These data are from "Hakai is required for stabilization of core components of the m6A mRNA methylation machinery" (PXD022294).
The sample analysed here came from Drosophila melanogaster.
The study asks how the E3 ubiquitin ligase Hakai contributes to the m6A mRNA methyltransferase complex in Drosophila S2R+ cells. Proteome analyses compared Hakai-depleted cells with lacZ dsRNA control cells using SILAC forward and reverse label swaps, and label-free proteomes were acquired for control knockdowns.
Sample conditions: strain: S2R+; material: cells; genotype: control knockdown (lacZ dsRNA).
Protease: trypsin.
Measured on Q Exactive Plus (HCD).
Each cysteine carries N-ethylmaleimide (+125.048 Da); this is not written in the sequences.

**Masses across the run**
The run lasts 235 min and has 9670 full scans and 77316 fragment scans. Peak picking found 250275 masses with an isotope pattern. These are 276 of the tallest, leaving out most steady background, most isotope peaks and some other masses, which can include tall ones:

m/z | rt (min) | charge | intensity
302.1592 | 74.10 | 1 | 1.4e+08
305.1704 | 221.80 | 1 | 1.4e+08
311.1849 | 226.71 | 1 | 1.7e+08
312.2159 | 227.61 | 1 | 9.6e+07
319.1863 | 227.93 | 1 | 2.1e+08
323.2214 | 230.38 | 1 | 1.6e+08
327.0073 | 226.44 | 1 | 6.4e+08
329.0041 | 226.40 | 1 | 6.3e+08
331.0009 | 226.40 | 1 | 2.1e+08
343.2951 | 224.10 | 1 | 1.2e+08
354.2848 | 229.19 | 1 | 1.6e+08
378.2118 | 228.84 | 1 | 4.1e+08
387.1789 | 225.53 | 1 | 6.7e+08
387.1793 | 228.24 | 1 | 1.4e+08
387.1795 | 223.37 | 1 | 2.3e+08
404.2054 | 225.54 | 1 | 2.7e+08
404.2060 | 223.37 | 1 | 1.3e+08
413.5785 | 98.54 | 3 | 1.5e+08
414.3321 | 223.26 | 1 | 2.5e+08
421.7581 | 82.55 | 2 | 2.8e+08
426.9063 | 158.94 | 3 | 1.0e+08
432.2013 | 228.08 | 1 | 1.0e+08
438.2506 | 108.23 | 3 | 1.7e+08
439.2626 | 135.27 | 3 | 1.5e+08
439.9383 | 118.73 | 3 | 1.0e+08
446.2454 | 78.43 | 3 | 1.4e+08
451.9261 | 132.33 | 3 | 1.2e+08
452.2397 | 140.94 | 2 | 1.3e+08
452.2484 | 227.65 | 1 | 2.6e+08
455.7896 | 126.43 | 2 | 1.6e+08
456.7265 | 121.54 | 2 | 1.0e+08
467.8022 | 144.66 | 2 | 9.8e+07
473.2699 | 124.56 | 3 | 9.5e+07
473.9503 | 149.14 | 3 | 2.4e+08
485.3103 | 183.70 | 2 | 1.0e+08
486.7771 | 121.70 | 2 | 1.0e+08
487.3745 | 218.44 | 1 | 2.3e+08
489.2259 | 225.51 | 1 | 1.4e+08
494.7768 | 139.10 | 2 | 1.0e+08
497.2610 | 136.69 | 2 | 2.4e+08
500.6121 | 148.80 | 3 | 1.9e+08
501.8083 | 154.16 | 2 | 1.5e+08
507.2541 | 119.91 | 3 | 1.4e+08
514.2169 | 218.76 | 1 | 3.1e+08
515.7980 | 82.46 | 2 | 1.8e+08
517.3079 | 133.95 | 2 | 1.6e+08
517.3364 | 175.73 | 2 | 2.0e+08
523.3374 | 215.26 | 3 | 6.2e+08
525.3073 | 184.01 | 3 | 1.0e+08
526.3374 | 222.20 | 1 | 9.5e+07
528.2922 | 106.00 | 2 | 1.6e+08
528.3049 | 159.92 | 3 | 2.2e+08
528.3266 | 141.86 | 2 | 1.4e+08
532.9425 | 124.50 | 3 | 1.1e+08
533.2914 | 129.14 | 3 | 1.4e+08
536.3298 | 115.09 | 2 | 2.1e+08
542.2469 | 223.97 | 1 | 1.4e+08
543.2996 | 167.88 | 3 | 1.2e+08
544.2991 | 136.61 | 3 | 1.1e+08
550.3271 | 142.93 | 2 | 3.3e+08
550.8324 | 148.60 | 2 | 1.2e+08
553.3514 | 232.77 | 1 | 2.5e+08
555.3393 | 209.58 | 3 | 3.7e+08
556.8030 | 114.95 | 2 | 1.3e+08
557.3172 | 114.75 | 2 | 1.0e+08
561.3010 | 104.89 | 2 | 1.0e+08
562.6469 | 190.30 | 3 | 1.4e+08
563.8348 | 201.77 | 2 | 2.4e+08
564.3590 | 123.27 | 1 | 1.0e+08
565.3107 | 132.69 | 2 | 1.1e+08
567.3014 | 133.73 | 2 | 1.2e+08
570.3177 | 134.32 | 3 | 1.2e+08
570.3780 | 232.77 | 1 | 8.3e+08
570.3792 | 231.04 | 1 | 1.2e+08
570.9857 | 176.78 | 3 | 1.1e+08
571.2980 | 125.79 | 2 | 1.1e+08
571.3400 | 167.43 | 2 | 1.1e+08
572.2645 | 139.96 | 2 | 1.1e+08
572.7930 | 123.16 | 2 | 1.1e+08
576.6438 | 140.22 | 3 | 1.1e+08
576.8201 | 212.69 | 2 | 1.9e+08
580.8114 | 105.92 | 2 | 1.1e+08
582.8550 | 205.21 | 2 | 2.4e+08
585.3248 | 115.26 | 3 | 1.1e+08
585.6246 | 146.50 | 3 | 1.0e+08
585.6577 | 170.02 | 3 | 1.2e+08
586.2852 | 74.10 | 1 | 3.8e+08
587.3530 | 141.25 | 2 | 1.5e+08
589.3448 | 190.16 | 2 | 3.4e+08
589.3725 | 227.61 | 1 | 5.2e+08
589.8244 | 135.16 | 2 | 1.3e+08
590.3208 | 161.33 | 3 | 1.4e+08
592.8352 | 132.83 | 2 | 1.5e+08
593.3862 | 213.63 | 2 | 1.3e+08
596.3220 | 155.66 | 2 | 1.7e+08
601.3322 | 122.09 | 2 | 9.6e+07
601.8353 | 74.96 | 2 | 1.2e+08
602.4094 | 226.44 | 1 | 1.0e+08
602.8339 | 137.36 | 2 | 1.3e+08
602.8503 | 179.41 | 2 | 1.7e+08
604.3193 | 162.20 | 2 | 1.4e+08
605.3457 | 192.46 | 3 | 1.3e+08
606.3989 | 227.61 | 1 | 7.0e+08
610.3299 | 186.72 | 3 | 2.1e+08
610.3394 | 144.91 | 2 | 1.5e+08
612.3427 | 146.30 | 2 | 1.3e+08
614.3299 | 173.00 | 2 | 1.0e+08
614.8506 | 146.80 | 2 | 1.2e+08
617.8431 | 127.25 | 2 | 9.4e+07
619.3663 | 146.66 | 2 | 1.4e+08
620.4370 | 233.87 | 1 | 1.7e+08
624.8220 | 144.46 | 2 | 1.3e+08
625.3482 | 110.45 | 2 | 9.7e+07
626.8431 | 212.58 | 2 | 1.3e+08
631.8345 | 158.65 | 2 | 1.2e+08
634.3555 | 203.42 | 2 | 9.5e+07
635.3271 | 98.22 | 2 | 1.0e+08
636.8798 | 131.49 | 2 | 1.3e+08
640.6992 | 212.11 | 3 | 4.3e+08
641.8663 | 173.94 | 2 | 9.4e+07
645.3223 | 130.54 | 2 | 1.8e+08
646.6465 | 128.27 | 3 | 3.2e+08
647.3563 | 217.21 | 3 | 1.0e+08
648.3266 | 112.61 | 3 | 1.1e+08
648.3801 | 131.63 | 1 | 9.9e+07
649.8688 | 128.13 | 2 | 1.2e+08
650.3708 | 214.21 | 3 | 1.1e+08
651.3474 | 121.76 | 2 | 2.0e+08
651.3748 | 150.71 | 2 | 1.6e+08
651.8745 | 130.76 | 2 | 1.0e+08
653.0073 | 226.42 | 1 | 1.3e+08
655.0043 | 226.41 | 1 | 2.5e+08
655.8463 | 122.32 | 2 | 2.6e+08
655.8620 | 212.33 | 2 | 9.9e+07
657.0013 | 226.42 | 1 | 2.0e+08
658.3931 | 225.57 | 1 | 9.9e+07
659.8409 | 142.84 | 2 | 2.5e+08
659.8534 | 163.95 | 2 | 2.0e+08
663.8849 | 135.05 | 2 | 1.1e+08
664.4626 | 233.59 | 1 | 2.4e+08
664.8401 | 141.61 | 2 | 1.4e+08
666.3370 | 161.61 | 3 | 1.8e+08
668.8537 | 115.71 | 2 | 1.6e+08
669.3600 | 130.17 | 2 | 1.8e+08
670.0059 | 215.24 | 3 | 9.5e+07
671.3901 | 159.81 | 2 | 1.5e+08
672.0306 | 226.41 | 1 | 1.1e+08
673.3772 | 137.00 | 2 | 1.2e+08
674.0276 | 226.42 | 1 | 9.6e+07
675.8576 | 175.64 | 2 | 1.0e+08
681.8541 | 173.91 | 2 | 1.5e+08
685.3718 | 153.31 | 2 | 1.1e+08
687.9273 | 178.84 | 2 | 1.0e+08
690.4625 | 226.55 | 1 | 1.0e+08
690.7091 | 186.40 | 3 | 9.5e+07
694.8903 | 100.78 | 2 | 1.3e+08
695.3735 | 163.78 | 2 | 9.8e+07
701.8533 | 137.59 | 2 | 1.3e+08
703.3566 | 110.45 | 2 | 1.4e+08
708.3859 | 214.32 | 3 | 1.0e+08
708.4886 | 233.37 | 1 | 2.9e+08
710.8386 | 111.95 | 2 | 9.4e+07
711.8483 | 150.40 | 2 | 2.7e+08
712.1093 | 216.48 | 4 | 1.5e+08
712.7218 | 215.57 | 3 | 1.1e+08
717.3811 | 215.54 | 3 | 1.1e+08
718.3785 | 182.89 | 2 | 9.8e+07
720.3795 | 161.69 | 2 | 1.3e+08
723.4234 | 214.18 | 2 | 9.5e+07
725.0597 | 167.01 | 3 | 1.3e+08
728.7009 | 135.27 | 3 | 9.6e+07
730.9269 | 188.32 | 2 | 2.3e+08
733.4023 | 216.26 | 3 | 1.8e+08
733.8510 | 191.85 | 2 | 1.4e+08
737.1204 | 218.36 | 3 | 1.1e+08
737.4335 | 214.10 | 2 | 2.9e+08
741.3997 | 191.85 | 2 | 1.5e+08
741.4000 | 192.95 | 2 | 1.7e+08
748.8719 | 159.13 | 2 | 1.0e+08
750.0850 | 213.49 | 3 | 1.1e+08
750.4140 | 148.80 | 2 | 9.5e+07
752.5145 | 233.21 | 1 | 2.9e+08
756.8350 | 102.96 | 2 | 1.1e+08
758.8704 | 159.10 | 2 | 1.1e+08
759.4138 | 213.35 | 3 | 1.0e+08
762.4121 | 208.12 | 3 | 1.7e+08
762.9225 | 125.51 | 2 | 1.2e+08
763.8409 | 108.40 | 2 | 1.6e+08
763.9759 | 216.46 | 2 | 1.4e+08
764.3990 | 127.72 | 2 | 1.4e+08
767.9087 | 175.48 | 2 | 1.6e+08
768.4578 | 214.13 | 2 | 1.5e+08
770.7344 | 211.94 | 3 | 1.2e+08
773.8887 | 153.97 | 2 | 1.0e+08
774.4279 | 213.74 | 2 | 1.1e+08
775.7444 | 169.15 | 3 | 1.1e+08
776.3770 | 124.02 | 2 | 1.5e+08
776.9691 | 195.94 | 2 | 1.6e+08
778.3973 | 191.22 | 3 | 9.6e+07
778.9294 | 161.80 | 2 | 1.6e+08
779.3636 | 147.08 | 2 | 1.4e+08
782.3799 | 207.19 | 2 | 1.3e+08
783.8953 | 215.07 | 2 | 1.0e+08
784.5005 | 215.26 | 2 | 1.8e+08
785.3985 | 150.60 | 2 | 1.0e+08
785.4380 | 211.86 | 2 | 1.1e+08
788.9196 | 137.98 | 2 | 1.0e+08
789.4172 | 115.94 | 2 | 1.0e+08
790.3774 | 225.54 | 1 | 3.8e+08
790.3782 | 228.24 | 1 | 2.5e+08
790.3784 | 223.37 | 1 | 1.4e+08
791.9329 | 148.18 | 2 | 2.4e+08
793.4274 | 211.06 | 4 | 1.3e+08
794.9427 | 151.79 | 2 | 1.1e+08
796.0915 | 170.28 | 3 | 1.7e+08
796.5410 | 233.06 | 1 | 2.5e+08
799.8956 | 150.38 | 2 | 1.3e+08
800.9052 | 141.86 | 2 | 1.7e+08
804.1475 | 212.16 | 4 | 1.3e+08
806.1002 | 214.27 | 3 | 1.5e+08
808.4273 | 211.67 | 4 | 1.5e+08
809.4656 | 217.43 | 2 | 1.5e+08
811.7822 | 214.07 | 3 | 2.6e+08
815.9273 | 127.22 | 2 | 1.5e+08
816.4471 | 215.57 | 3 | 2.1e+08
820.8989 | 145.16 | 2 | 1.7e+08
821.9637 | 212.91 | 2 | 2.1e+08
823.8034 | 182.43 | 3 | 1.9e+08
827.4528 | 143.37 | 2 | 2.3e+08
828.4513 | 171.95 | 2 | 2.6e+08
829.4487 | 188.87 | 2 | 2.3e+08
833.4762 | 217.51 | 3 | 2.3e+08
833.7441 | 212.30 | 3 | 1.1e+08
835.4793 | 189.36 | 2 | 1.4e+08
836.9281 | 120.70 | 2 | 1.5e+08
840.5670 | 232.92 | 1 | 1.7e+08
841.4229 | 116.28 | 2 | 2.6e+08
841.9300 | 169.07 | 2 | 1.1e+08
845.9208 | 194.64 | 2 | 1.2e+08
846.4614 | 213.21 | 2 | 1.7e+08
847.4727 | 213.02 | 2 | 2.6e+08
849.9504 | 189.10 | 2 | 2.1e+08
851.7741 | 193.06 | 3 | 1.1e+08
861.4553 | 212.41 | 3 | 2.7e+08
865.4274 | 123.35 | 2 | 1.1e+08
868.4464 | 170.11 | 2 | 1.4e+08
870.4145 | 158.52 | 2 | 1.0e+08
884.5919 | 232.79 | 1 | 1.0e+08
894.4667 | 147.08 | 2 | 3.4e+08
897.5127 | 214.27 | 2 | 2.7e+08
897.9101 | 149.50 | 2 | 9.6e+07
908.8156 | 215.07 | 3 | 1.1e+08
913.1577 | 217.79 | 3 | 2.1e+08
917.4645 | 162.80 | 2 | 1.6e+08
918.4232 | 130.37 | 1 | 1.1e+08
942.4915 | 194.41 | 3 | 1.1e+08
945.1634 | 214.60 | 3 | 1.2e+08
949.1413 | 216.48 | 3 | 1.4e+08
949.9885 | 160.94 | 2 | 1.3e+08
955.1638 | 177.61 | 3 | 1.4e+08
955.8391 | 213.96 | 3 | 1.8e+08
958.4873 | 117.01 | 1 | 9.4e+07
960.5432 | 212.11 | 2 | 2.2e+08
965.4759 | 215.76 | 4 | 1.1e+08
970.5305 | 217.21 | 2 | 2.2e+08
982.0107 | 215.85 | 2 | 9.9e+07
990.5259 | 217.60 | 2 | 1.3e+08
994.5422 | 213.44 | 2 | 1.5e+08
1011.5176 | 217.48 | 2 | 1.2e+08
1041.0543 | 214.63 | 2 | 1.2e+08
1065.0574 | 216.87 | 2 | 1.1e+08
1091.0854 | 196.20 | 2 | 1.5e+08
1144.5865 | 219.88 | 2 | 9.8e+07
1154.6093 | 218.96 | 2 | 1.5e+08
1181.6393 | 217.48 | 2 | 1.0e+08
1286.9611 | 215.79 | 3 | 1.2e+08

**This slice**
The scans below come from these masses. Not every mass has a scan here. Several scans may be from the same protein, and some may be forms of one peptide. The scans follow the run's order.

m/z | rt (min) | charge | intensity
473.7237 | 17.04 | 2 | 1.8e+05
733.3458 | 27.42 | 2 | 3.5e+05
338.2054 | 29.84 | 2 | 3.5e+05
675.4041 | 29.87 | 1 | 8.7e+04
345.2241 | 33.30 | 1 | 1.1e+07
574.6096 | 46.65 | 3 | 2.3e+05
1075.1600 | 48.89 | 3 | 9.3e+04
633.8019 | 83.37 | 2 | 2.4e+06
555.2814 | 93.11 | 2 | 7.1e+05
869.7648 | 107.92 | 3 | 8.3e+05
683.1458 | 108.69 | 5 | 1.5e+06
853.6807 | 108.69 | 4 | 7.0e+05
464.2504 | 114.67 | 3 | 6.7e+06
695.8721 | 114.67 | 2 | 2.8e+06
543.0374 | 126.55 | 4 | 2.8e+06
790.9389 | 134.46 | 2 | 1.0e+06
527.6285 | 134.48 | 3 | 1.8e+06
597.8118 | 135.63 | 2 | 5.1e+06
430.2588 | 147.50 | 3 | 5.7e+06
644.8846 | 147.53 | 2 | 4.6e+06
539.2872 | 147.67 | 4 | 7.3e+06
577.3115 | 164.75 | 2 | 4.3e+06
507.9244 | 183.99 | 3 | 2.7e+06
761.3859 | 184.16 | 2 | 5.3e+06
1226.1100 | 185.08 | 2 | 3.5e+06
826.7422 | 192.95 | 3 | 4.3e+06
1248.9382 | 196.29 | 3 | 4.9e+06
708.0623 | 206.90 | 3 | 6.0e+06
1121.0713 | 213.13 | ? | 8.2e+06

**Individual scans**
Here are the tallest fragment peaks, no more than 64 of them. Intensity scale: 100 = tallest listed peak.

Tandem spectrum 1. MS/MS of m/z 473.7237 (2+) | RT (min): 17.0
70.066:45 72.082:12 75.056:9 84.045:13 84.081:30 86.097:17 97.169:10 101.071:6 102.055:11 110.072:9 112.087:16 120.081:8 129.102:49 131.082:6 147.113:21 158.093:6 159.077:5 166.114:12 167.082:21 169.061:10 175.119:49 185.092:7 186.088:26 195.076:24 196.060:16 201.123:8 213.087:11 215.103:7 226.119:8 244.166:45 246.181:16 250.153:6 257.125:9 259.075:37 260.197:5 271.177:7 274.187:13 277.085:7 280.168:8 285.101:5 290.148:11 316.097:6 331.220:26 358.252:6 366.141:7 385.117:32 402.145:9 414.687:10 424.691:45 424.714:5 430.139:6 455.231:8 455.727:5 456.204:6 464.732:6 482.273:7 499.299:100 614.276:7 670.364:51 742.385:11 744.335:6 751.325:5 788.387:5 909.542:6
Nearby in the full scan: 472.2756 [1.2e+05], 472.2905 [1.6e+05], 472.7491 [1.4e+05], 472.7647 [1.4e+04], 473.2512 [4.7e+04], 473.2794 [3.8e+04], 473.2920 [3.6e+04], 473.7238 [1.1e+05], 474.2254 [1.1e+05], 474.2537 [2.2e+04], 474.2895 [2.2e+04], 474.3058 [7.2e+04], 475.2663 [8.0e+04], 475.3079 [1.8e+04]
Fragment matches: 175.119 y1; 274.187 y2; 499.299 y4; 250.153 y4^2; 670.364 y6; 277.085 b2; 158.093 y1-NH3; 482.273 y4-NH3; 213.087 b2-CH4SO; 259.075 b2-H2O; 316.097 b3-H2O; 430.139 b4-H2O; 102.055 a1; 70.066 imm(P); 72.082 imm(V); 84.045 imm(E-H2O); 101.071 imm(Q); 112.087 imm(R-NH3)
Call: EM[+15.9949]GNPQVR
Confidence: 0.98
Also possible: none
From: Phosphatidylinositol-3-phosphatase SAC1 (Sac1, Q9W0I6)

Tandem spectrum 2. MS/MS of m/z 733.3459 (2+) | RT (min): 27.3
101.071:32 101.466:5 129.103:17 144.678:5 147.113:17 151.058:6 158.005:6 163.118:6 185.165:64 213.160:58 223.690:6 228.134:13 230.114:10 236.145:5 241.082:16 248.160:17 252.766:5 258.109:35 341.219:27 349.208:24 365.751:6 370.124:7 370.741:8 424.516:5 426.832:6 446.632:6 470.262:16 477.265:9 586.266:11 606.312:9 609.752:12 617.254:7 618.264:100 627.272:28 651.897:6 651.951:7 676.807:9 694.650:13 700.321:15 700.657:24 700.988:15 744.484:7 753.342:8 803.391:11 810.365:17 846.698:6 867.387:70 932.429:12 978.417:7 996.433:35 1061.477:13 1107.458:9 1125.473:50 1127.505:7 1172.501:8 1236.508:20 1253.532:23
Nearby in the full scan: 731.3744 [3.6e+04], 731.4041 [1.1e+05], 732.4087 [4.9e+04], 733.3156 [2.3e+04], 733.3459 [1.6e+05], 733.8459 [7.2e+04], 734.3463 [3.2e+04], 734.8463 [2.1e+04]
Fragment matches: 147.113 y1; 248.160 y2; 349.208 y3; 477.265 y4; 606.312 y5; 753.342 y6; 810.365 y7; 867.387 y8; 996.433 y9; 1125.473 y10; 1253.532 y11; 627.272 y11^2; 676.807 y12^2; 213.160 b2; 341.219 b3; 470.262 b4; 129.103 y1-H2O; 803.391 y8-CH4SO; 932.429 y9-CH4SO; 978.417 y9-H2O; 1061.477 y10-CH4SO; 1107.458 y10-H2O; 1236.508 y11-NH3; 618.264 y11-H2O^2; 185.165 a2; 228.134 int VQ; 230.114 int QT; 258.109 int QE; 101.071 imm(Q)
Call: IVQEEGGM[+15.9949]EQTTK
Confidence: 0.99
Also possible: none
From: Lysine-specific demethylase 5 (Kdm5, Q9VMJ7)

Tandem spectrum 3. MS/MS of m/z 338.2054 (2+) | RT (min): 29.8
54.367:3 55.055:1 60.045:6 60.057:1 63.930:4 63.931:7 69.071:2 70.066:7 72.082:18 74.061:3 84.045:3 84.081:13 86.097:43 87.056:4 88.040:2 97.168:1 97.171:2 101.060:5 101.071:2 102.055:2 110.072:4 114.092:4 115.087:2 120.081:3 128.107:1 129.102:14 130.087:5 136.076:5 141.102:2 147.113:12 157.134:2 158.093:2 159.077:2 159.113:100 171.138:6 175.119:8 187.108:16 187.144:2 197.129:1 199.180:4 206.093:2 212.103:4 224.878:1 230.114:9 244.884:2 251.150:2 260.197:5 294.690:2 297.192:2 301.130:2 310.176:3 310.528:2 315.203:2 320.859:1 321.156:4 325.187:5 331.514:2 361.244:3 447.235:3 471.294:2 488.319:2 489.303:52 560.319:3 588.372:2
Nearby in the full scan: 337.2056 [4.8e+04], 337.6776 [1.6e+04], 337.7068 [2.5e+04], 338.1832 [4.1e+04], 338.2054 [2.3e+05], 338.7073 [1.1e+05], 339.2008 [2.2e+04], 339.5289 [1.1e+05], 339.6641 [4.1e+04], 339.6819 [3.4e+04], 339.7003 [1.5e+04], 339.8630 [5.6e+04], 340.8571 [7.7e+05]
Fragment matches: 147.113 y1; 260.197 y2; 361.244 y3; 489.303 y5; 588.372 y6; 294.690 y6^2; 187.108 b2; 129.102 y1-H2O; 130.087 y1-NH3; 471.294 y5-H2O; 60.045 a1; 159.113 a2; 212.103 int GAT-H2O; 230.114 int GAT; 72.082 imm(V); 74.061 imm(T); 84.081 imm(K-NH3); 86.097 imm(L/I)
Call: SVGATLK
Confidence: 0.95
Also possible: none
From: Lysine-specific demethylase 5 (Kdm5, Q9VMJ7)

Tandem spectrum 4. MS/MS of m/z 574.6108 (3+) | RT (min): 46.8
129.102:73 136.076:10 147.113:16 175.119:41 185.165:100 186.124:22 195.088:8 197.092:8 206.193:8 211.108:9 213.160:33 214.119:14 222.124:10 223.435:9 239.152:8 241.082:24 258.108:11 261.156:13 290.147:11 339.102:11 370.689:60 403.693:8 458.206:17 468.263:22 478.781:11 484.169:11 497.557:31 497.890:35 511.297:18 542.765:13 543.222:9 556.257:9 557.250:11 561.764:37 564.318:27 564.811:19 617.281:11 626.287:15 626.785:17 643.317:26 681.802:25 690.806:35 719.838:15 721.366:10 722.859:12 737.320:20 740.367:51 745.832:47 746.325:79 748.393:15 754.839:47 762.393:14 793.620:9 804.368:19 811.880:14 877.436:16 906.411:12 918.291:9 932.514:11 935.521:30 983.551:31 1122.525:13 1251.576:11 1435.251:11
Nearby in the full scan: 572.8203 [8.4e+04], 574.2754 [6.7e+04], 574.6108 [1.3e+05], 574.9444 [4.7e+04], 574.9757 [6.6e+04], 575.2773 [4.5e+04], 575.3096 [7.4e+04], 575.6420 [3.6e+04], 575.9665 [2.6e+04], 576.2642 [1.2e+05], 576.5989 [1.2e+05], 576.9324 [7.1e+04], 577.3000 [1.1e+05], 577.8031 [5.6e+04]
Fragment matches: 175.119 y1; 290.147 y2; 748.393 y6; 877.436 y7; 1122.525 y10; 561.764 y10^2; 1251.576 y11; 626.287 y11^2; 690.806 y12^2; 754.839 y13^2; 804.368 y14^2; 213.160 b2; 617.281 y11-H2O^2; 681.802 y12-H2O^2; 745.832 y13-H2O^2; 746.325 y13-NH3^2; 185.165 a2; 626.785 y11^2 iso1
Call: IVQEEGGMEQTTKDR selected as M+1
Confidence: 0.99
Also possible: none
From: Lysine-specific demethylase 5 (Kdm5, Q9VMJ7)

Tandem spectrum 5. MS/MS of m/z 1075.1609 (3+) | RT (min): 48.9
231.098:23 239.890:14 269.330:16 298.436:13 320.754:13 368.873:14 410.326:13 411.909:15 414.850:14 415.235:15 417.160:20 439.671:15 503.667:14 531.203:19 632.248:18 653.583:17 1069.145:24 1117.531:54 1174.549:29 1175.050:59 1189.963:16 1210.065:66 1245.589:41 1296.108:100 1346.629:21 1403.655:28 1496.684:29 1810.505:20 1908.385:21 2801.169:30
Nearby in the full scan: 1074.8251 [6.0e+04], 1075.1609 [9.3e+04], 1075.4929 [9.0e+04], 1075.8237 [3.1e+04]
Fragment matches: 415.235 y8^2; 1117.531 y27^2; 1174.549 y28^2; 1210.065 y29^2; 1245.589 y30^2; 1296.108 y31^2; 1346.629 y32^2; 1403.655 y33^2; 1496.684 y35^2; 231.098 b2; 417.160 b4; 531.203 b5; 632.248 b6; 1069.145 parent-NH3^3; 1175.050 y28^2 iso1
Call: TEADNTTAANSGGGGVGSGTSSGGGASANGTATPARR selected as M+1
Confidence: 0.90
Also possible: none
From: Lysine-specific demethylase 5 (Kdm5, Q9VMJ7)

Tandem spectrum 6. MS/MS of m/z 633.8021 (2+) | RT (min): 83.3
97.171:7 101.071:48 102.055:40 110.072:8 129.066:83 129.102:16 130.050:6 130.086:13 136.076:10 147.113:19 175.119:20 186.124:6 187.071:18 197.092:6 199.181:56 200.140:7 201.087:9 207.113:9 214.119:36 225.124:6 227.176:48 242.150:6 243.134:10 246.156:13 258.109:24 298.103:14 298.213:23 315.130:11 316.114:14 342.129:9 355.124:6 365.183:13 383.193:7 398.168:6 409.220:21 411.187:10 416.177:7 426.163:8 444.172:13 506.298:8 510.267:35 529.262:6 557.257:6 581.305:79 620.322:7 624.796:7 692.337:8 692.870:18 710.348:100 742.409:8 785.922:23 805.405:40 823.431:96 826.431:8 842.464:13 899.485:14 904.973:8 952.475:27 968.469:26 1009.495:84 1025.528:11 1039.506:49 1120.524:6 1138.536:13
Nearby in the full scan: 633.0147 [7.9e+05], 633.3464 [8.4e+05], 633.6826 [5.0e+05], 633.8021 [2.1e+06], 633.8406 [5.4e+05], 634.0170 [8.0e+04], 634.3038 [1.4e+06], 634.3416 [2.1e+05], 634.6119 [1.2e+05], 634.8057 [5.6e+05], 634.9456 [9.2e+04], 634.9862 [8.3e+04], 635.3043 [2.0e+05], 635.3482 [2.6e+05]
Fragment matches: 175.119 y1; 246.156 y2; 409.220 y3; 510.267 y4; 581.305 y5; 710.348 y6; 823.431 y7; 952.475 y8; 1009.495 y9; 1138.536 y10; 129.066 b2; 258.109 b3; 315.130 b4; 444.172 b5; 557.257 b6; 692.337 y6-H2O; 1120.524 y10-H2O; 426.163 b5-H2O; 101.071 a2; 416.177 a5; 529.262 a6; 624.796 parent-H2O^2; 187.071 int EG; 201.087 int AE; 225.124 int EL-H2O; 243.134 int EL; 298.103 int EGE-H2O; 316.114 int EGE; 102.055 imm(E); 136.076 imm(Y)
Call: GAEGELEATYAR
Confidence: 0.99
Also possible: none
From: Phosphatidylinositol-3-phosphatase SAC1 (Sac1, Q9W0I6)

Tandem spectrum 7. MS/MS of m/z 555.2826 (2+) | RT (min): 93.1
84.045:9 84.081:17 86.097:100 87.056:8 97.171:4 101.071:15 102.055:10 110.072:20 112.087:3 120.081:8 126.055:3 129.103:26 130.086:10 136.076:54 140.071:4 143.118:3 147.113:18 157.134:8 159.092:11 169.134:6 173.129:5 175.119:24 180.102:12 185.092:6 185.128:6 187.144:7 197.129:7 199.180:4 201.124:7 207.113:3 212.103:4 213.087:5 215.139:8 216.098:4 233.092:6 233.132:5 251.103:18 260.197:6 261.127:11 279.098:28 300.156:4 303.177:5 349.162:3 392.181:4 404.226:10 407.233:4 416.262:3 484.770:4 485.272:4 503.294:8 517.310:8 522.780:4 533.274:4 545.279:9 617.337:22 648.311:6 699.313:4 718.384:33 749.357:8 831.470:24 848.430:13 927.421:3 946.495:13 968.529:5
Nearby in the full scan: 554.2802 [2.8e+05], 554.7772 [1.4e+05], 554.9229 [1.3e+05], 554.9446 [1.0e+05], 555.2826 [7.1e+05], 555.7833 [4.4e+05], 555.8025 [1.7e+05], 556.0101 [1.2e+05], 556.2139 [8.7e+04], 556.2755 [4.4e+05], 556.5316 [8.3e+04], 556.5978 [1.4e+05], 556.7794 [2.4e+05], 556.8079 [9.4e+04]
Fragment matches: 175.119 y1; 303.177 y2; 416.262 y3; 503.294 y4; 617.337 y5; 718.384 y6; 831.470 y7; 946.495 y8; 279.098 b2; 392.181 b3; 407.233 y7-H2O^2; 251.103 a2; 173.129 int SL-CO; 187.144 int LT-CO; 197.129 int LT-H2O; 201.124 int SL; 215.139 int LT; 216.098 int TN; 84.045 imm(Q-NH3); 86.097 imm(L/I); 87.056 imm(N); 101.071 imm(Q); 112.087 imm(R-NH3); 136.076 imm(Y)
Call: YDLTNSLQR
Confidence: 0.99
Also possible: none
From: Phosphatidylinositol-3-phosphatase SAC1 (Sac1, Q9W0I6)

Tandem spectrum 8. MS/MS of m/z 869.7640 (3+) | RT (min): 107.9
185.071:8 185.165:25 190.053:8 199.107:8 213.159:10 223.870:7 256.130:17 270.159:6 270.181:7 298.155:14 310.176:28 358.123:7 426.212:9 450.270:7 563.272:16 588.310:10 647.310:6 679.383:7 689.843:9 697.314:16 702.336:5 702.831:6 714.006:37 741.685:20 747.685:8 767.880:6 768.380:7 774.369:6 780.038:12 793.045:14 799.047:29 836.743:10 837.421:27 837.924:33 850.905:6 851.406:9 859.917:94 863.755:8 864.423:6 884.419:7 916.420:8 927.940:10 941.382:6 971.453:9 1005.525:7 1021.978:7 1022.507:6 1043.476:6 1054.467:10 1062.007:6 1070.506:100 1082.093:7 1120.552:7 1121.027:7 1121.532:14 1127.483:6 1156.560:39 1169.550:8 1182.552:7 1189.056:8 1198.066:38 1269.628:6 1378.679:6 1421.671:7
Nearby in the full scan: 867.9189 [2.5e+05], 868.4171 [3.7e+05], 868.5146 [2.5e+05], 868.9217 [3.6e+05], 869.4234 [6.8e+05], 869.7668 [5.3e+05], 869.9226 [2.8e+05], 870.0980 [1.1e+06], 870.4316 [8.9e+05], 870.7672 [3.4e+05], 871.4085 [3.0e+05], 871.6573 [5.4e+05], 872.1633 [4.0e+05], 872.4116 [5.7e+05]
Fragment matches: 310.176 y2; 697.314 y7; 941.382 y9; 1054.467 y10; 1182.552 y11; 1378.679 y13; 689.843 y13^2; 884.419 y18^2; 927.940 y19^2; 971.453 y20^2; 1021.978 y21^2; 1070.506 y22^2; 1121.027 y23^2; 1169.550 y24^2; 780.038 y24^3; 1198.066 y25^2; 799.047 y25^3; 836.743 y26^3; 213.159 b2; 270.181 b3; 1189.056 y25-H2O^2; 450.270 b5-H2O; 185.165 a2; 863.755 parent-H2O^3; 256.130 int GPT; 1121.532 y23^2 iso1
Call: VLGPTPTSSGSGSTPVKLEDGGGTDYK
Confidence: 0.99
Also possible: none
From: Lysine-specific demethylase 5 (Kdm5, Q9VMJ7)

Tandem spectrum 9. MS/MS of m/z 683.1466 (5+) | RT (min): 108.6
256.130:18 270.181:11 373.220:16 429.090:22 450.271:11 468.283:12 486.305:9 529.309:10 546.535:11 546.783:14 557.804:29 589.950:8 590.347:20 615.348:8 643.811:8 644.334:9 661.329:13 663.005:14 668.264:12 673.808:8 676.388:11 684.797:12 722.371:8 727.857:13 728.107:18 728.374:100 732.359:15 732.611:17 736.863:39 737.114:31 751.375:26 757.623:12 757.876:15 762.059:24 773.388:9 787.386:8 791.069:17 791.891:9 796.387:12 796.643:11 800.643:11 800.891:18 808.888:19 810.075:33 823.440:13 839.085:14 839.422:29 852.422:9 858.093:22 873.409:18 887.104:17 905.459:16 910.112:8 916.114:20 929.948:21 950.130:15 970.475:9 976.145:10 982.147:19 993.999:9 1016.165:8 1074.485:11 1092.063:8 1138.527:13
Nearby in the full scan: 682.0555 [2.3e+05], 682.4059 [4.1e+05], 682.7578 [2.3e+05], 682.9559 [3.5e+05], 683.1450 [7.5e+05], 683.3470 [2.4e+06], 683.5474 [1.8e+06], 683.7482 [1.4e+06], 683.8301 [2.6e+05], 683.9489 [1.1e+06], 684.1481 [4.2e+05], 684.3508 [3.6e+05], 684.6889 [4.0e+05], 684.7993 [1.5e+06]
Fragment matches: 373.220 y3; 486.305 y4; 615.348 y5; 823.440 y7; 557.804 y9^2; 751.375 y14^2; 808.888 y15^2; 873.409 y16^2; 929.948 y17^2; 993.999 y18^2; 663.005 y18^3; 728.374 y20^3; 762.059 y21^3; 791.069 y22^3; 810.075 y23^3; 839.085 y24^3; 858.093 y25^3; 887.104 y26^3; 916.114 y27^3; 982.147 y29^3; 270.181 b3; 468.283 b5; 976.145 b30^3; 450.271 b5-H2O; 256.130 int GPT; 839.422 y24^3 iso1
Call: VLGPTPTSSGSGSTPVKLEDGGGTDYKAHEIPTR
Confidence: 0.99
Also possible: none
From: Lysine-specific demethylase 5 (Kdm5, Q9VMJ7)

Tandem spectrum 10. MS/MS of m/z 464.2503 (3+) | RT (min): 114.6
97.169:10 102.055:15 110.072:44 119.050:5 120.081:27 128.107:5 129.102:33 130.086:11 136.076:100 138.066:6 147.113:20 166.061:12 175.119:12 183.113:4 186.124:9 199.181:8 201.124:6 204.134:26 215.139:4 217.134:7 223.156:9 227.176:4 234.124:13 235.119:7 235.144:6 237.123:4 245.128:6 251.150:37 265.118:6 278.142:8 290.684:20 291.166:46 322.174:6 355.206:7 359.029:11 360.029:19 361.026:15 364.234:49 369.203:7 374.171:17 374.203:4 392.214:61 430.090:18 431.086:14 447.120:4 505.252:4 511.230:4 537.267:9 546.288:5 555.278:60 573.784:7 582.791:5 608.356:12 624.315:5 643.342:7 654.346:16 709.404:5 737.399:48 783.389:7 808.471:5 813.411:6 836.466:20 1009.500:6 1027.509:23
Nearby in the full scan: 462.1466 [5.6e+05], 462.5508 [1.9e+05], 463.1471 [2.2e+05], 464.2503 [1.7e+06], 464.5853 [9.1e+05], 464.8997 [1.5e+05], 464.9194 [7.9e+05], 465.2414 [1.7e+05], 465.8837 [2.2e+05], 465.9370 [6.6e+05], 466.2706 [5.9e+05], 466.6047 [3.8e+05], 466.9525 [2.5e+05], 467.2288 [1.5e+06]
Fragment matches: 147.113 y1; 204.134 y2; 291.166 y3; 392.214 y4; 555.278 y5; 278.142 y5^2; 654.346 y6; 783.389 y7; 1027.509 y9; 582.791 y10^2; 227.176 b2; 364.234 b3; 608.356 b5; 737.399 b6; 369.203 b6^2; 836.466 b7; 129.102 y1-H2O; 130.086 y1-NH3; 186.124 y2-H2O; 374.203 y4-H2O; 537.267 y5-H2O; 1009.500 y9-H2O; 505.252 y9-H2O^2; 573.784 y10-H2O^2; 199.181 a2; 709.404 a6; 808.471 a7; 217.134 int PF-CO; 223.156 int LH-CO; 235.119 int HP; 237.123 int YT-CO; 245.128 int PF; 251.150 int LH; 265.118 int YT; 374.171 int PFE; 511.230 int HPFE; 102.055 imm(E); 110.072 imm(H); 120.081 imm(F); 136.076 imm(Y)
Call: ILHPFEVYTSGK
Confidence: 0.99
Also possible: none
From: Lysine-specific demethylase 5 (Kdm5, Q9VMJ7)

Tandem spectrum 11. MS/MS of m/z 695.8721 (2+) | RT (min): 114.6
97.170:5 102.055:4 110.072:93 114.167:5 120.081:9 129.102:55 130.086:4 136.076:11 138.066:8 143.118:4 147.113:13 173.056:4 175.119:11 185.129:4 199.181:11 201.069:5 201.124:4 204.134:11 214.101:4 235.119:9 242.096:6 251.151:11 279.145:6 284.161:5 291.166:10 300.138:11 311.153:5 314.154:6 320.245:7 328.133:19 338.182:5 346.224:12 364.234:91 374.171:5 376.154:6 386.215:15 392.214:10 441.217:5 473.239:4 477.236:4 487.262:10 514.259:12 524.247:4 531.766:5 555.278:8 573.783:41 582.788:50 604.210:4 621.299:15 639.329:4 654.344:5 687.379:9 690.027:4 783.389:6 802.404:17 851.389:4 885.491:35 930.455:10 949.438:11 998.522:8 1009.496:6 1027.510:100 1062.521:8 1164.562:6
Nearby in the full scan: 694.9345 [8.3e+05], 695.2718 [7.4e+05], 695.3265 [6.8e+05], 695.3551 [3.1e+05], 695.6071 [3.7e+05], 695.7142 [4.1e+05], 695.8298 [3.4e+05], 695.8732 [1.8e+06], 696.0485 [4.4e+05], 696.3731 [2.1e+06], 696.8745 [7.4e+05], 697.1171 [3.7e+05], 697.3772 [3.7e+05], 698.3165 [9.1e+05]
Same neutral mass as scan 10, in a different charge state and at about the same time. Recurring here: that scan's y2, y3, y4, y5, y6, y7, y9 and y10^2.
Fragment matches: 147.113 y1; 204.134 y2; 291.166 y3; 392.214 y4; 555.278 y5; 654.344 y6; 783.389 y7; 930.455 y8; 1027.510 y9; 514.259 y9^2; 1164.562 y10; 582.788 y10^2; 639.329 y11^2; 364.234 b3; 129.102 y1-H2O; 130.086 y1-NH3; 1009.496 y9-H2O; 573.783 y10-H2O^2; 346.224 b3-H2O; 199.181 a2; 235.119 int HP; 251.151 int LH; 374.171 int PFE; 473.239 int PFEV; 102.055 imm(E); 110.072 imm(H); 120.081 imm(F); 136.076 imm(Y)
Call: ILHPFEVYTSGK
Confidence: 0.99
Also possible: none
From: Lysine-specific demethylase 5 (Kdm5, Q9VMJ7)

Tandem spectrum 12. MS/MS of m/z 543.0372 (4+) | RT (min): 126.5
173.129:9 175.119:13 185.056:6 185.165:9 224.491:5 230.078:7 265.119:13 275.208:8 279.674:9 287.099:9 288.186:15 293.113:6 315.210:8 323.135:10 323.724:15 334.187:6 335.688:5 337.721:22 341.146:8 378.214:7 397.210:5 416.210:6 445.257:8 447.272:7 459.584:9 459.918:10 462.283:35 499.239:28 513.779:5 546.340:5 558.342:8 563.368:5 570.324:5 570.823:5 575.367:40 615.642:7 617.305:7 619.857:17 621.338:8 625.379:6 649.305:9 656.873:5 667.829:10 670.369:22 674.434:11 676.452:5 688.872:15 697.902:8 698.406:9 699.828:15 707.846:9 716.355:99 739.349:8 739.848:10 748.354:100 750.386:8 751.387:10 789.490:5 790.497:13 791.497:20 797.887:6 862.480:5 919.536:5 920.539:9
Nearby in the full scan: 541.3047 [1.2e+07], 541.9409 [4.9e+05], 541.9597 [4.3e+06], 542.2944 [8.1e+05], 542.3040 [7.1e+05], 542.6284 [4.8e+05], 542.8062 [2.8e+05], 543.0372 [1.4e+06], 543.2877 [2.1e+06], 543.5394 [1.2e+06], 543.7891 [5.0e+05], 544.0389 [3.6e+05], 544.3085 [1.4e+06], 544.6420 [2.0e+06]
Fragment matches: 175.119 y1; 397.210 y5^2; 649.305 y9^2; 699.828 y10^2; 748.354 y11^2; 499.239 y11^3; 797.887 y12^2; 615.642 y14^3; 462.283 b4; 575.367 b5; 288.186 b5^2; 674.434 b6; 337.721 b6^2; 688.872 b12^2; 459.584 b12^3; 617.305 y9-CH4SO^2; 667.829 y10-CH4SO^2; 716.355 y11-CH4SO^2; 739.349 y11-H2O^2; 445.257 b4-NH3; 558.342 b5-NH3; 279.674 b5-NH3^2; 334.187 int PVH; 447.272 int PVHL; 546.340 int PVHLV; 459.918 b12^3 iso1; 739.848 y11-H2O^2 iso1
Call: KPVHLVPTEM[+15.9949]VEREFWR
Confidence: 0.99
Also possible: none
From: Lysine-specific demethylase 5 (Kdm5, Q9VMJ7)

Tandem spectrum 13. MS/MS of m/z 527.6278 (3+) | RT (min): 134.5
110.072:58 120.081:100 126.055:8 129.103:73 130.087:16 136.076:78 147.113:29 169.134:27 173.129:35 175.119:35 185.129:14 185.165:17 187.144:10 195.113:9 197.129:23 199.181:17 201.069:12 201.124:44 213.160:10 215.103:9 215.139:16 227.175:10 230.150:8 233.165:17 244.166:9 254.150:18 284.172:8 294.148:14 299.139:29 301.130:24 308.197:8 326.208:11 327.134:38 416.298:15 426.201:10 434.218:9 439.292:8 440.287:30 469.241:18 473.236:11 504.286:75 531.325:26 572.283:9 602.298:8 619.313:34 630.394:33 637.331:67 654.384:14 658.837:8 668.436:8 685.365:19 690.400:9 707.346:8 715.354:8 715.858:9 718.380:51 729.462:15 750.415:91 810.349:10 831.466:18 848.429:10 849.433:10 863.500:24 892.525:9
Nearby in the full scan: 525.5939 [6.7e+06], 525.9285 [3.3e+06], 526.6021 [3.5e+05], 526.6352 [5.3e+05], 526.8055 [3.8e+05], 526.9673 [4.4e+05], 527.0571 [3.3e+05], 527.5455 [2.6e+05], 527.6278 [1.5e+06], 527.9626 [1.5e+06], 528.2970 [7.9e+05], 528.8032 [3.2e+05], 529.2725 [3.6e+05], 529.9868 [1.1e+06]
Fragment matches: 147.113 y1; 294.148 y2; 504.286 y4; 619.313 y5; 718.380 y6; 831.466 y7; 469.241 b5; 637.331 b7; 750.415 b8; 863.500 b9; 129.103 y1-H2O; 130.087 y1-NH3; 230.150 y2-CH4SO; 440.287 y4-CH4SO; 654.384 y6-CH4SO
Call: KGGEPPALIVDPLM[+15.9949]K
Confidence: 0.99
Also possible: none
From: Lysine-specific demethylase 5 (Kdm5, Q9VMJ7)

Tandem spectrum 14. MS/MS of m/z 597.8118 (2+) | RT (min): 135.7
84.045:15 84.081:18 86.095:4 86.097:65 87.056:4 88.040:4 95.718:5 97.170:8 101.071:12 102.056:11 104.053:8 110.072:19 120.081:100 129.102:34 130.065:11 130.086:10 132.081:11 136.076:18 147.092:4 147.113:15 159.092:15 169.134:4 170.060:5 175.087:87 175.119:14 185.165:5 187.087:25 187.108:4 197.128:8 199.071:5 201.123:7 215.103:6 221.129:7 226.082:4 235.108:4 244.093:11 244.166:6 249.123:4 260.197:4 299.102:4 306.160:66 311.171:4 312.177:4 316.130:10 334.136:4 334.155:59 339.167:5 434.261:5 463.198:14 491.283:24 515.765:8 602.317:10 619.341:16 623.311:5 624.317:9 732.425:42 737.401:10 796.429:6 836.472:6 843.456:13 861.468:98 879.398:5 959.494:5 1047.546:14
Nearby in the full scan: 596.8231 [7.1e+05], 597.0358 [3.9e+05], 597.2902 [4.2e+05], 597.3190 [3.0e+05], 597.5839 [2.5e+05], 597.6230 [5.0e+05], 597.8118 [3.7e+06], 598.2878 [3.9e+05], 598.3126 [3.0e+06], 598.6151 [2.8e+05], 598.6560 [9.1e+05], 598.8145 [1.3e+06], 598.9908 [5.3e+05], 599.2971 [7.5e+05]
Fragment matches: 147.113 y1; 260.197 y2; 434.261 y4; 491.283 y5; 619.341 y6; 732.425 y7; 861.468 y8; 1047.546 y9; 334.155 b2; 463.198 b3; 129.102 y1-H2O; 130.086 y1-NH3; 602.317 y6-NH3; 843.456 y8-H2O; 515.765 y9-NH3^2; 306.160 a2; 201.123 int SL; 316.130 int WE; 84.045 imm(E-H2O); 84.081 imm(K-NH3); 86.097 imm(L/I); 101.071 imm(Q); 102.056 imm(E); 120.081 imm(F); 159.092 imm(W)
Call: FWELQGSSLK
Confidence: 0.99
Also possible: none
From: Lysine-specific demethylase 5 (Kdm5, Q9VMJ7)

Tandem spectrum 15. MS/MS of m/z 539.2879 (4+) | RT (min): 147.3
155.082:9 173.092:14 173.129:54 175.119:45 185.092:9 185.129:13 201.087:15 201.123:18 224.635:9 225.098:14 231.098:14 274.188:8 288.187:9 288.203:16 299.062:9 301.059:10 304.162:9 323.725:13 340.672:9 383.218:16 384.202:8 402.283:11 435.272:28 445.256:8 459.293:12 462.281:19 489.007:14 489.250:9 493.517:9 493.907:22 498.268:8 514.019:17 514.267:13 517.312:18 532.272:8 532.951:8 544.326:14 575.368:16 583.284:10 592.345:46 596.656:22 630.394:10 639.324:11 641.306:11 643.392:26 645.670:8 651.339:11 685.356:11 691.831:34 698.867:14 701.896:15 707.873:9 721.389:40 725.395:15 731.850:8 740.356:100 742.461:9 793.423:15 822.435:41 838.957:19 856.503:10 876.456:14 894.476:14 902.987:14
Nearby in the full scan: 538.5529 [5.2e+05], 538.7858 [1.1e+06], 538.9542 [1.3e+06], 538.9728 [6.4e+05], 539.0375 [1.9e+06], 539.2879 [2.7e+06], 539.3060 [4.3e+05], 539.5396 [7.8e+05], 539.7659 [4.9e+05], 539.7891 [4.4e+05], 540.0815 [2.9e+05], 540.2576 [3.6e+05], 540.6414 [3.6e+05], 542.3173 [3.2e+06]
Fragment matches: 175.119 y1; 641.306 y9^2; 691.831 y10^2; 740.356 y11^2; 493.907 y11^3; 462.281 b4; 575.368 b5; 288.187 b5^2; 731.850 y11-NH3^2; 445.256 b4-NH3; 643.392 int PVHLVP
Call: KPVHLVPTEMVEREFWR selected as M+1
Confidence: 0.90
Also possible: none
From: Lysine-specific demethylase 5 (Kdm5, Q9VMJ7)

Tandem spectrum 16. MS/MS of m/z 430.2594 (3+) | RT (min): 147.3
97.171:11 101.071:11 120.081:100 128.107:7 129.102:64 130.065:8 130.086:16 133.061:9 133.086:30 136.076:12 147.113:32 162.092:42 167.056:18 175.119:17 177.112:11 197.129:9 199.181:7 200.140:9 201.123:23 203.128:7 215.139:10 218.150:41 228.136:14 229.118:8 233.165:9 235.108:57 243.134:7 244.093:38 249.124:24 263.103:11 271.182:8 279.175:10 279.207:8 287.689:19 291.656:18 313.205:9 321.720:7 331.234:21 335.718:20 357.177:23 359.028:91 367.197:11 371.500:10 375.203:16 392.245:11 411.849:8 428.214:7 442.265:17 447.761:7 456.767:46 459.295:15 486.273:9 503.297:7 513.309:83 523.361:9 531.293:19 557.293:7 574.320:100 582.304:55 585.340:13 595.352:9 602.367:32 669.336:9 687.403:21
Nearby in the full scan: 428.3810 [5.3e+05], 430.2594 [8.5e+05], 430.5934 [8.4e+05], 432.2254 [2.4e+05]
Fragment matches: 147.113 y1; 218.150 y2; 331.234 y3; 459.295 y4; 574.320 y5; 687.403 y6; 595.352 y10^2; 602.367 b5; 129.102 y1-H2O; 130.086 y1-NH3; 200.140 y2-H2O; 201.123 y2-NH3; 442.265 y4-NH3; 557.293 y5-NH3; 585.340 b5-NH3; 357.177 int LDQ; 375.203 int LNF; 428.214 int DQIA; 503.297 int KLNF; 101.071 imm(Q); 120.081 imm(F)
Call: VKLNFLDQIAK
Confidence: 0.99
Also possible: none
From: Lysine-specific demethylase 5 (Kdm5, Q9VMJ7)

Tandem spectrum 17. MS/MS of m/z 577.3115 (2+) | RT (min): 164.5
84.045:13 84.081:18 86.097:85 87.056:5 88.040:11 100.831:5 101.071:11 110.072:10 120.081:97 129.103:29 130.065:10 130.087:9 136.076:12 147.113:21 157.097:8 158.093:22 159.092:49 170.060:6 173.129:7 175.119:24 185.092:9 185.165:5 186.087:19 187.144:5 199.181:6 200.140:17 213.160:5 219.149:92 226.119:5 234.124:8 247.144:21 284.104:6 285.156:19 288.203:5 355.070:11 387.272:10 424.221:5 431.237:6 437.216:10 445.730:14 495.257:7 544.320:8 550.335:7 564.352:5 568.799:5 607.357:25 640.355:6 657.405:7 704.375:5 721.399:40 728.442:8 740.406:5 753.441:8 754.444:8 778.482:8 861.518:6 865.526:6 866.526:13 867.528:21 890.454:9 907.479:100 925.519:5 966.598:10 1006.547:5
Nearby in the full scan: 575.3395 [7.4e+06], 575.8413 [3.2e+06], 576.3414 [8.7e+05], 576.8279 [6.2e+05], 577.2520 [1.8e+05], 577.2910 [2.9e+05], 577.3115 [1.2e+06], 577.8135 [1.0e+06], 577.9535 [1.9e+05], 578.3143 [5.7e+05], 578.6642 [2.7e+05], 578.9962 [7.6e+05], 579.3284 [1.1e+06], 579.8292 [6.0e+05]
Fragment matches: 175.119 y1; 288.203 y2; 387.272 y3; 550.335 y4; 607.357 y5; 721.399 y6; 907.479 y7; 1006.547 y8; 247.144 b2; 158.093 y1-NH3; 704.375 y6-NH3; 890.454 y7-NH3; 445.730 y7-NH3^2; 219.149 a2; 568.799 parent-NH3^2; 185.165 int VL-CO; 213.160 int VL; 86.097 imm(L/I); 87.056 imm(N); 120.081 imm(F); 136.076 imm(Y); 159.092 imm(W)
Call: FVWNGYVLR
Confidence: 0.99
Also possible: none
From: Phosphatidylinositol-3-phosphatase SAC1 (Sac1, Q9W0I6)

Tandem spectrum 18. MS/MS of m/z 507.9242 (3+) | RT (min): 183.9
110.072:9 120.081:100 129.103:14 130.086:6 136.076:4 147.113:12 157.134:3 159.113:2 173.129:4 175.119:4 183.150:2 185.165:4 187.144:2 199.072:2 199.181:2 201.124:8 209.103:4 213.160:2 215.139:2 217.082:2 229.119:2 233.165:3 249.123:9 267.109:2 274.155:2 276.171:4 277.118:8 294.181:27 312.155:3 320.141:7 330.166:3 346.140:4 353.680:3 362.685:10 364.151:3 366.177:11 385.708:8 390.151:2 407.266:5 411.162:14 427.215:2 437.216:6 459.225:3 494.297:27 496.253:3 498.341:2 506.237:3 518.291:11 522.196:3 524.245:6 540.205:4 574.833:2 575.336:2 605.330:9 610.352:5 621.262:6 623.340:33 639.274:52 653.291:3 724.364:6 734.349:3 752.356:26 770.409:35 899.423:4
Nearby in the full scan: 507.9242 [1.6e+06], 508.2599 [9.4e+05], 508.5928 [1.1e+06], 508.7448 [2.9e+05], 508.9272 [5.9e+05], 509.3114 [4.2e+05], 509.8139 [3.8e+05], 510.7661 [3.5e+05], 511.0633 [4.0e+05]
Fragment matches: 147.113 y1; 294.181 y2; 407.266 y3; 494.297 y4; 623.340 y5; 770.409 y6; 385.708 y6^2; 229.119 b2; 366.177 b3; 437.216 b4; 524.245 b5; 639.274 b6; 320.141 b6^2; 752.356 b7; 899.423 b8; 129.103 y1-H2O; 130.086 y1-NH3; 276.171 y2-H2O; 605.330 y5-H2O; 506.237 b5-H2O; 621.262 b6-H2O; 734.349 b7-H2O; 201.124 a2; 496.253 a5; 724.364 a7; 199.072 int ES-H2O; 209.103 int HA; 217.082 int ES; 249.123 int FE-CO; 267.109 int EH; 277.118 int FE; 312.155 int ESI-H2O; 330.166 int ESI; 346.140 int FES-H2O; 364.151 int FES; 411.162 int HASD; 110.072 imm(H); 120.081 imm(F)
Call: VEHASDIFESIFK
Confidence: 0.99
Also possible: none
From: Phosphatidylinositol-3-phosphatase SAC1 (Sac1, Q9W0I6)

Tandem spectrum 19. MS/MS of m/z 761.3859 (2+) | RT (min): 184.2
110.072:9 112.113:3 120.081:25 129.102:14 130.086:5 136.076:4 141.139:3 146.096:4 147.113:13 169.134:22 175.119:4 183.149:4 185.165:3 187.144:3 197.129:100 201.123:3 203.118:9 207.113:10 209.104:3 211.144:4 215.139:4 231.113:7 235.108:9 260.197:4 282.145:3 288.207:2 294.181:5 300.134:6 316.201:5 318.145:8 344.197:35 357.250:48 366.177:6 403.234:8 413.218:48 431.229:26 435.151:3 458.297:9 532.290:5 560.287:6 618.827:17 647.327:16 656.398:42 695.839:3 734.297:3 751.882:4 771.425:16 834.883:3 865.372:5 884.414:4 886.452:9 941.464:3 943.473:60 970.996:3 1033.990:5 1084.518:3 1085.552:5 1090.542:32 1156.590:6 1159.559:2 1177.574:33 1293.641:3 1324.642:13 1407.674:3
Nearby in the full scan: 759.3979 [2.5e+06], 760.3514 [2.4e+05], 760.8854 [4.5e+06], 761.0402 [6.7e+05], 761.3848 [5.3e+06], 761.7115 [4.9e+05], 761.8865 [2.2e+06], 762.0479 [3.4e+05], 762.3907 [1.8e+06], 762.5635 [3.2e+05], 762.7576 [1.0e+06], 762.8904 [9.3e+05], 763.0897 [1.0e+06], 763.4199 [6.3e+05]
The same neutral mass as scan 18, in a different charge state and at about the same time. The peaks in common include that scan's b3, y1 and y2.
Fragment matches: 147.113 y1; 294.181 y2; 1085.552 y9; 1156.590 y10; 1293.641 y11; 647.327 y11^2; 366.177 b3; 129.102 y1-H2O; 130.086 y1-NH3; 201.123 a2; 110.072 imm(H); 120.081 imm(F)
Call: VEHASDIFESIFK
Confidence: 0.90
Also possible: none
From: Phosphatidylinositol-3-phosphatase SAC1 (Sac1, Q9W0I6)

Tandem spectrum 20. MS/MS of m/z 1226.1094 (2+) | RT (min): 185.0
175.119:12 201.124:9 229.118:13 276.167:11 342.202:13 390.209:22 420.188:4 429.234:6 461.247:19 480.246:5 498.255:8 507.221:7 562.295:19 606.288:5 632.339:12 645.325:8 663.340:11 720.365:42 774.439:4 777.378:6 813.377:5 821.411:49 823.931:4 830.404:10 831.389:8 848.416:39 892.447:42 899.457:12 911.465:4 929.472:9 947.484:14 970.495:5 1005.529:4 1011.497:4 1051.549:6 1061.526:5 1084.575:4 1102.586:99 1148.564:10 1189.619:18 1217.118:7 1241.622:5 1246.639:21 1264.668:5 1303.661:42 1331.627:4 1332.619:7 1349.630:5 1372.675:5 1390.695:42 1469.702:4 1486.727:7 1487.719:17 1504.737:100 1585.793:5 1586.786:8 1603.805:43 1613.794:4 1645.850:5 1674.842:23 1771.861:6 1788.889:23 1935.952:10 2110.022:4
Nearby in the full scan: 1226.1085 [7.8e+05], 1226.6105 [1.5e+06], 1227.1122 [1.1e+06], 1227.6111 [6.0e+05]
Fragment matches: 175.119 y1; 276.167 y2; 390.209 y3; 461.247 y4; 562.295 y5; 720.365 y7; 821.411 y8; 892.447 y9; 1005.529 y10; 1102.586 y11; 1189.619 y12; 1246.639 y13; 1303.661 y14; 1390.695 y15; 1504.737 y16; 1603.805 y17; 1674.842 y18; 1935.952 y20; 2110.022 y22; 229.118 b2; 342.202 b3; 429.234 b4; 663.340 b6; 777.378 b7; 848.416 b8; 947.484 b9; 1061.526 b10; 1148.564 b11; 1349.630 b14; 1788.889 b19; 1084.575 y11-H2O; 1372.675 y15-H2O; 1486.727 y16-H2O; 1487.719 y16-NH3; 1585.793 y17-H2O; 1586.786 y17-NH3; 498.255 b5-H2O; 645.325 b6-H2O; 830.404 b8-H2O; 831.389 b8-NH3; 929.472 b9-H2O; 1331.627 b14-H2O; 1332.619 b14-NH3; 1613.794 b17-NH3; 1771.861 b19-NH3; 201.124 a2; 420.188 int SFNA
Call: DLLSSFNAVNSGGSPLATGTTANTR
Confidence: 0.99
Also possible: none
From: Lysine-specific demethylase 5 (Kdm5, Q9VMJ7)

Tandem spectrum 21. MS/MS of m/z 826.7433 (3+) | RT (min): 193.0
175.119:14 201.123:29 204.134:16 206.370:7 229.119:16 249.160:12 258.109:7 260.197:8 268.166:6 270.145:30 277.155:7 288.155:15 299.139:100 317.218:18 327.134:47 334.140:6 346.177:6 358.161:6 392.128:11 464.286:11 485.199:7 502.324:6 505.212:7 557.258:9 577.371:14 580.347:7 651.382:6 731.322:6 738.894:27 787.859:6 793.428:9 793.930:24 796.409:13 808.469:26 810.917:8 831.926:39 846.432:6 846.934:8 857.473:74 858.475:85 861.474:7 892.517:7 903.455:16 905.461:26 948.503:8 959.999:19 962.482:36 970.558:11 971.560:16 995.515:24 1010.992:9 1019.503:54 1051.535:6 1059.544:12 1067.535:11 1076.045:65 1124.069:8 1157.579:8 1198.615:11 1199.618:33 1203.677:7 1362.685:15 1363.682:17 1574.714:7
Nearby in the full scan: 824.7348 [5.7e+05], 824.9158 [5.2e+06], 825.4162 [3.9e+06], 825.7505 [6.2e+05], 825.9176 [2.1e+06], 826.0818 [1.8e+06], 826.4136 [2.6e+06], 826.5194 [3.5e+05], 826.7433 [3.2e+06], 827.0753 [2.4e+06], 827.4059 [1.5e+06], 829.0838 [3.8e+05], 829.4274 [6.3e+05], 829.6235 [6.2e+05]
Fragment matches: 204.134 y2; 317.218 y3; 464.286 y4; 577.371 y5; 892.517 y8; 738.894 y13^2; 796.409 y14^2; 831.926 y15^2; 905.461 y16^2; 962.482 y17^2; 1019.503 y18^2; 1076.045 y19^2; 1157.579 y20^2; 327.134 b2; 1010.992 y18-NH3^2; 1067.535 y19-NH3^2; 299.139 a2; 201.123 int SI; 229.119 int ID; 249.160 int YL-CO; 277.155 int YL; 334.140 int FAD
Call: YYLNNFADGQRQDSIDLFLGK selected as M+1
Confidence: 0.99
Also possible: none
From: Phosphatidylinositol-3-phosphatase SAC1 (Sac1, Q9W0I6)

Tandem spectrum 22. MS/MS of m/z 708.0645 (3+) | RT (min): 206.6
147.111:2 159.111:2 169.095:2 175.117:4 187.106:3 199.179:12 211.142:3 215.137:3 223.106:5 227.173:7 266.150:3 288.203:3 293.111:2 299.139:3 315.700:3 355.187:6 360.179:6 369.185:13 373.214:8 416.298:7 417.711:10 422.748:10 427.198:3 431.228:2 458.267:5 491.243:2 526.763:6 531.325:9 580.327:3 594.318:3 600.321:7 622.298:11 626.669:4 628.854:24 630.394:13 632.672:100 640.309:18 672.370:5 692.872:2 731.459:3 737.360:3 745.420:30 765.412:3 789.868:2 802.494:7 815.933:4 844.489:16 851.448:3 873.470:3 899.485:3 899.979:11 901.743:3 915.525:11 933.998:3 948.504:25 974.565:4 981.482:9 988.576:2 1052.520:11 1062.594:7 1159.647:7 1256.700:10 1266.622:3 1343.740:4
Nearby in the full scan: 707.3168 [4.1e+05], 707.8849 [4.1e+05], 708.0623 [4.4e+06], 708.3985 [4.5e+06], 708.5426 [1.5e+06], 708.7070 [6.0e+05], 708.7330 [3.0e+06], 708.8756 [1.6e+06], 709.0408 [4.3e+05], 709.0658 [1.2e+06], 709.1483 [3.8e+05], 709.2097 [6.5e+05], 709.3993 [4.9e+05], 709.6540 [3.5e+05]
Fragment matches: 175.117 y1; 288.203 y2; 416.298 y3; 531.325 y4; 630.394 y5; 315.700 y5^2; 745.420 y6; 373.214 y6^2; 844.489 y7; 422.748 y7^2; 915.525 y8; 458.267 y8^2; 1062.594 y9; 1159.647 y10; 580.327 y10^2; 1256.700 y11; 628.854 y11^2; 1343.740 y12; 672.370 y12^2; 765.412 y13^2; 815.933 y14^2; 851.448 y15^2; 899.979 y16^2; 600.321 y16^3; 948.504 y17^2; 632.672 y17^3; 227.173 b2; 199.179 a2; 169.095 int PA; 211.142 int LP; 266.150 int PPA; 640.309 int PPATWS
Call: ILPPATWSPPFAVDVDKLR
Confidence: 0.99
Also possible: none
From: Lysine-specific demethylase 5 (Kdm5, Q9VMJ7)

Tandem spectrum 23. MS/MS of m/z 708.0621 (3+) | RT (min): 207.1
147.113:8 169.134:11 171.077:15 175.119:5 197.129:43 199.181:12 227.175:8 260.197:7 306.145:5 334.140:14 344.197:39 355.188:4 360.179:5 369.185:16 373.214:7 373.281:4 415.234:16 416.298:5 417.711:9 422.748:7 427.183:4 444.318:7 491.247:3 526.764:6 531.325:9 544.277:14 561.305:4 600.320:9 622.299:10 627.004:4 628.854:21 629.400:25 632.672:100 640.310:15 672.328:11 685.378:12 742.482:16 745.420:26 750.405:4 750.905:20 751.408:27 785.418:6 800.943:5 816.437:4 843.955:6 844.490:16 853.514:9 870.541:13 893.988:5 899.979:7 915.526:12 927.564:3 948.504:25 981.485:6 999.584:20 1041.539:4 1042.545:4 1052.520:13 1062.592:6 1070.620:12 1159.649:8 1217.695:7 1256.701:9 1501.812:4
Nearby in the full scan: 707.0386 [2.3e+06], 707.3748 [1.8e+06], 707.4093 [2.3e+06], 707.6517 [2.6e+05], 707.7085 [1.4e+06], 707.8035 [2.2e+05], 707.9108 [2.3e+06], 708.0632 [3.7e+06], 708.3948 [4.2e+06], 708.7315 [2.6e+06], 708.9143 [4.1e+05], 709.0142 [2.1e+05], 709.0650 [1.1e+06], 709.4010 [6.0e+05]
The same precursor as scan 22 and at about the same time. The peaks in common include that scan's y9, y10, y11, y11^2, y16^2, y16^3, y17^2 and y17^3.
Fragment matches: 175.119 y1; 416.298 y3; 531.325 y4; 745.420 y6; 373.214 y6^2; 844.490 y7; 422.748 y7^2; 915.526 y8; 1062.592 y9; 1159.649 y10; 1256.701 y11; 628.854 y11^2; 899.979 y16^2; 600.320 y16^3; 948.504 y17^2; 632.672 y17^3; 227.175 b2; 199.181 a2; 415.234 int PFAV; 640.310 int PPATWS
Call: ILPPATWSPPFAVDVDKLR
Confidence: 0.99
Also possible: none
From: Lysine-specific demethylase 5 (Kdm5, Q9VMJ7)

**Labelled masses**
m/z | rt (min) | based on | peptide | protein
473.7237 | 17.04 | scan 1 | EM[+15.9949]GNPQVR | Sac1
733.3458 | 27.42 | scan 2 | IVQEEGGM[+15.9949]EQTTK | Kdm5
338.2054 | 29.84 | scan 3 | SVGATLK | Kdm5
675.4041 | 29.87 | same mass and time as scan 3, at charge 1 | SVGATLK | Kdm5
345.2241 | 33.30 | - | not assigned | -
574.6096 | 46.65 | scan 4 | IVQEEGGMEQTTKDR selected as M+1 | Kdm5
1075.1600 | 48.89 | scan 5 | TEADNTTAANSGGGGVGSGTSSGGGASANGTATPARR selected as M+1 | Kdm5
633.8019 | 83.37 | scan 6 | GAEGELEATYAR | Sac1
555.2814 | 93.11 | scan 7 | YDLTNSLQR | Sac1
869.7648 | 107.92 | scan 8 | VLGPTPTSSGSGSTPVKLEDGGGTDYK | Kdm5
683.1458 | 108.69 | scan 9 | VLGPTPTSSGSGSTPVKLEDGGGTDYKAHEIPTR | Kdm5
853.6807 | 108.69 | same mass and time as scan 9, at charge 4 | VLGPTPTSSGSGSTPVKLEDGGGTDYKAHEIPTR | Kdm5
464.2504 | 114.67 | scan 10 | ILHPFEVYTSGK | Kdm5
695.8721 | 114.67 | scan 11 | ILHPFEVYTSGK | Kdm5
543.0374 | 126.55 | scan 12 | KPVHLVPTEM[+15.9949]VEREFWR | Kdm5
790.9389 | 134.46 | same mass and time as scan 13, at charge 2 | KGGEPPALIVDPLM[+15.9949]K | Kdm5
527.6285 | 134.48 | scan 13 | KGGEPPALIVDPLM[+15.9949]K | Kdm5
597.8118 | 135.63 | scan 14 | FWELQGSSLK | Kdm5
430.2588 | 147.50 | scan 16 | VKLNFLDQIAK | Kdm5
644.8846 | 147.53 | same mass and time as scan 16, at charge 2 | VKLNFLDQIAK | Kdm5
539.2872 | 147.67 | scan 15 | KPVHLVPTEMVEREFWR selected as M+1 | Kdm5
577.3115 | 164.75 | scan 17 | FVWNGYVLR | Sac1
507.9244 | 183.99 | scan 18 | VEHASDIFESIFK | Sac1
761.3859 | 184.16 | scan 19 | VEHASDIFESIFK | Sac1
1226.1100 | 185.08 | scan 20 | DLLSSFNAVNSGGSPLATGTTANTR | Kdm5
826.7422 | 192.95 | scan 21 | YYLNNFADGQRQDSIDLFLGK selected as M+1 | Sac1
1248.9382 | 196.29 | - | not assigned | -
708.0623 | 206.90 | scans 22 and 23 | ILPPATWSPPFAVDVDKLR | Kdm5
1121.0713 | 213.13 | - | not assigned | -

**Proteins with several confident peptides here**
- Scans 1, 6, 7, 17, 18, 19 and 21: 6 peptides of Phosphatidylinositol-3-phosphatase SAC1 (Sac1, Q9W0I6). These scans cover residues 136-144, 166-174, 311-322, 326-333, 423-435 and 481-501 of its 592 residues.
- Scans 2, 3, 4, 5, 8, 9, 10, 11, 12, 13, 14, 15, 16, 20, 22 and 23: 13 peptides of Lysine-specific demethylase 5 (Kdm5, Q9VMJ7). These scans cover residues 5-41, 193-211, 228-248, 265-279, 295-301, 307-352, 404-428, 434-448 and 535-551 of its 1838 residues.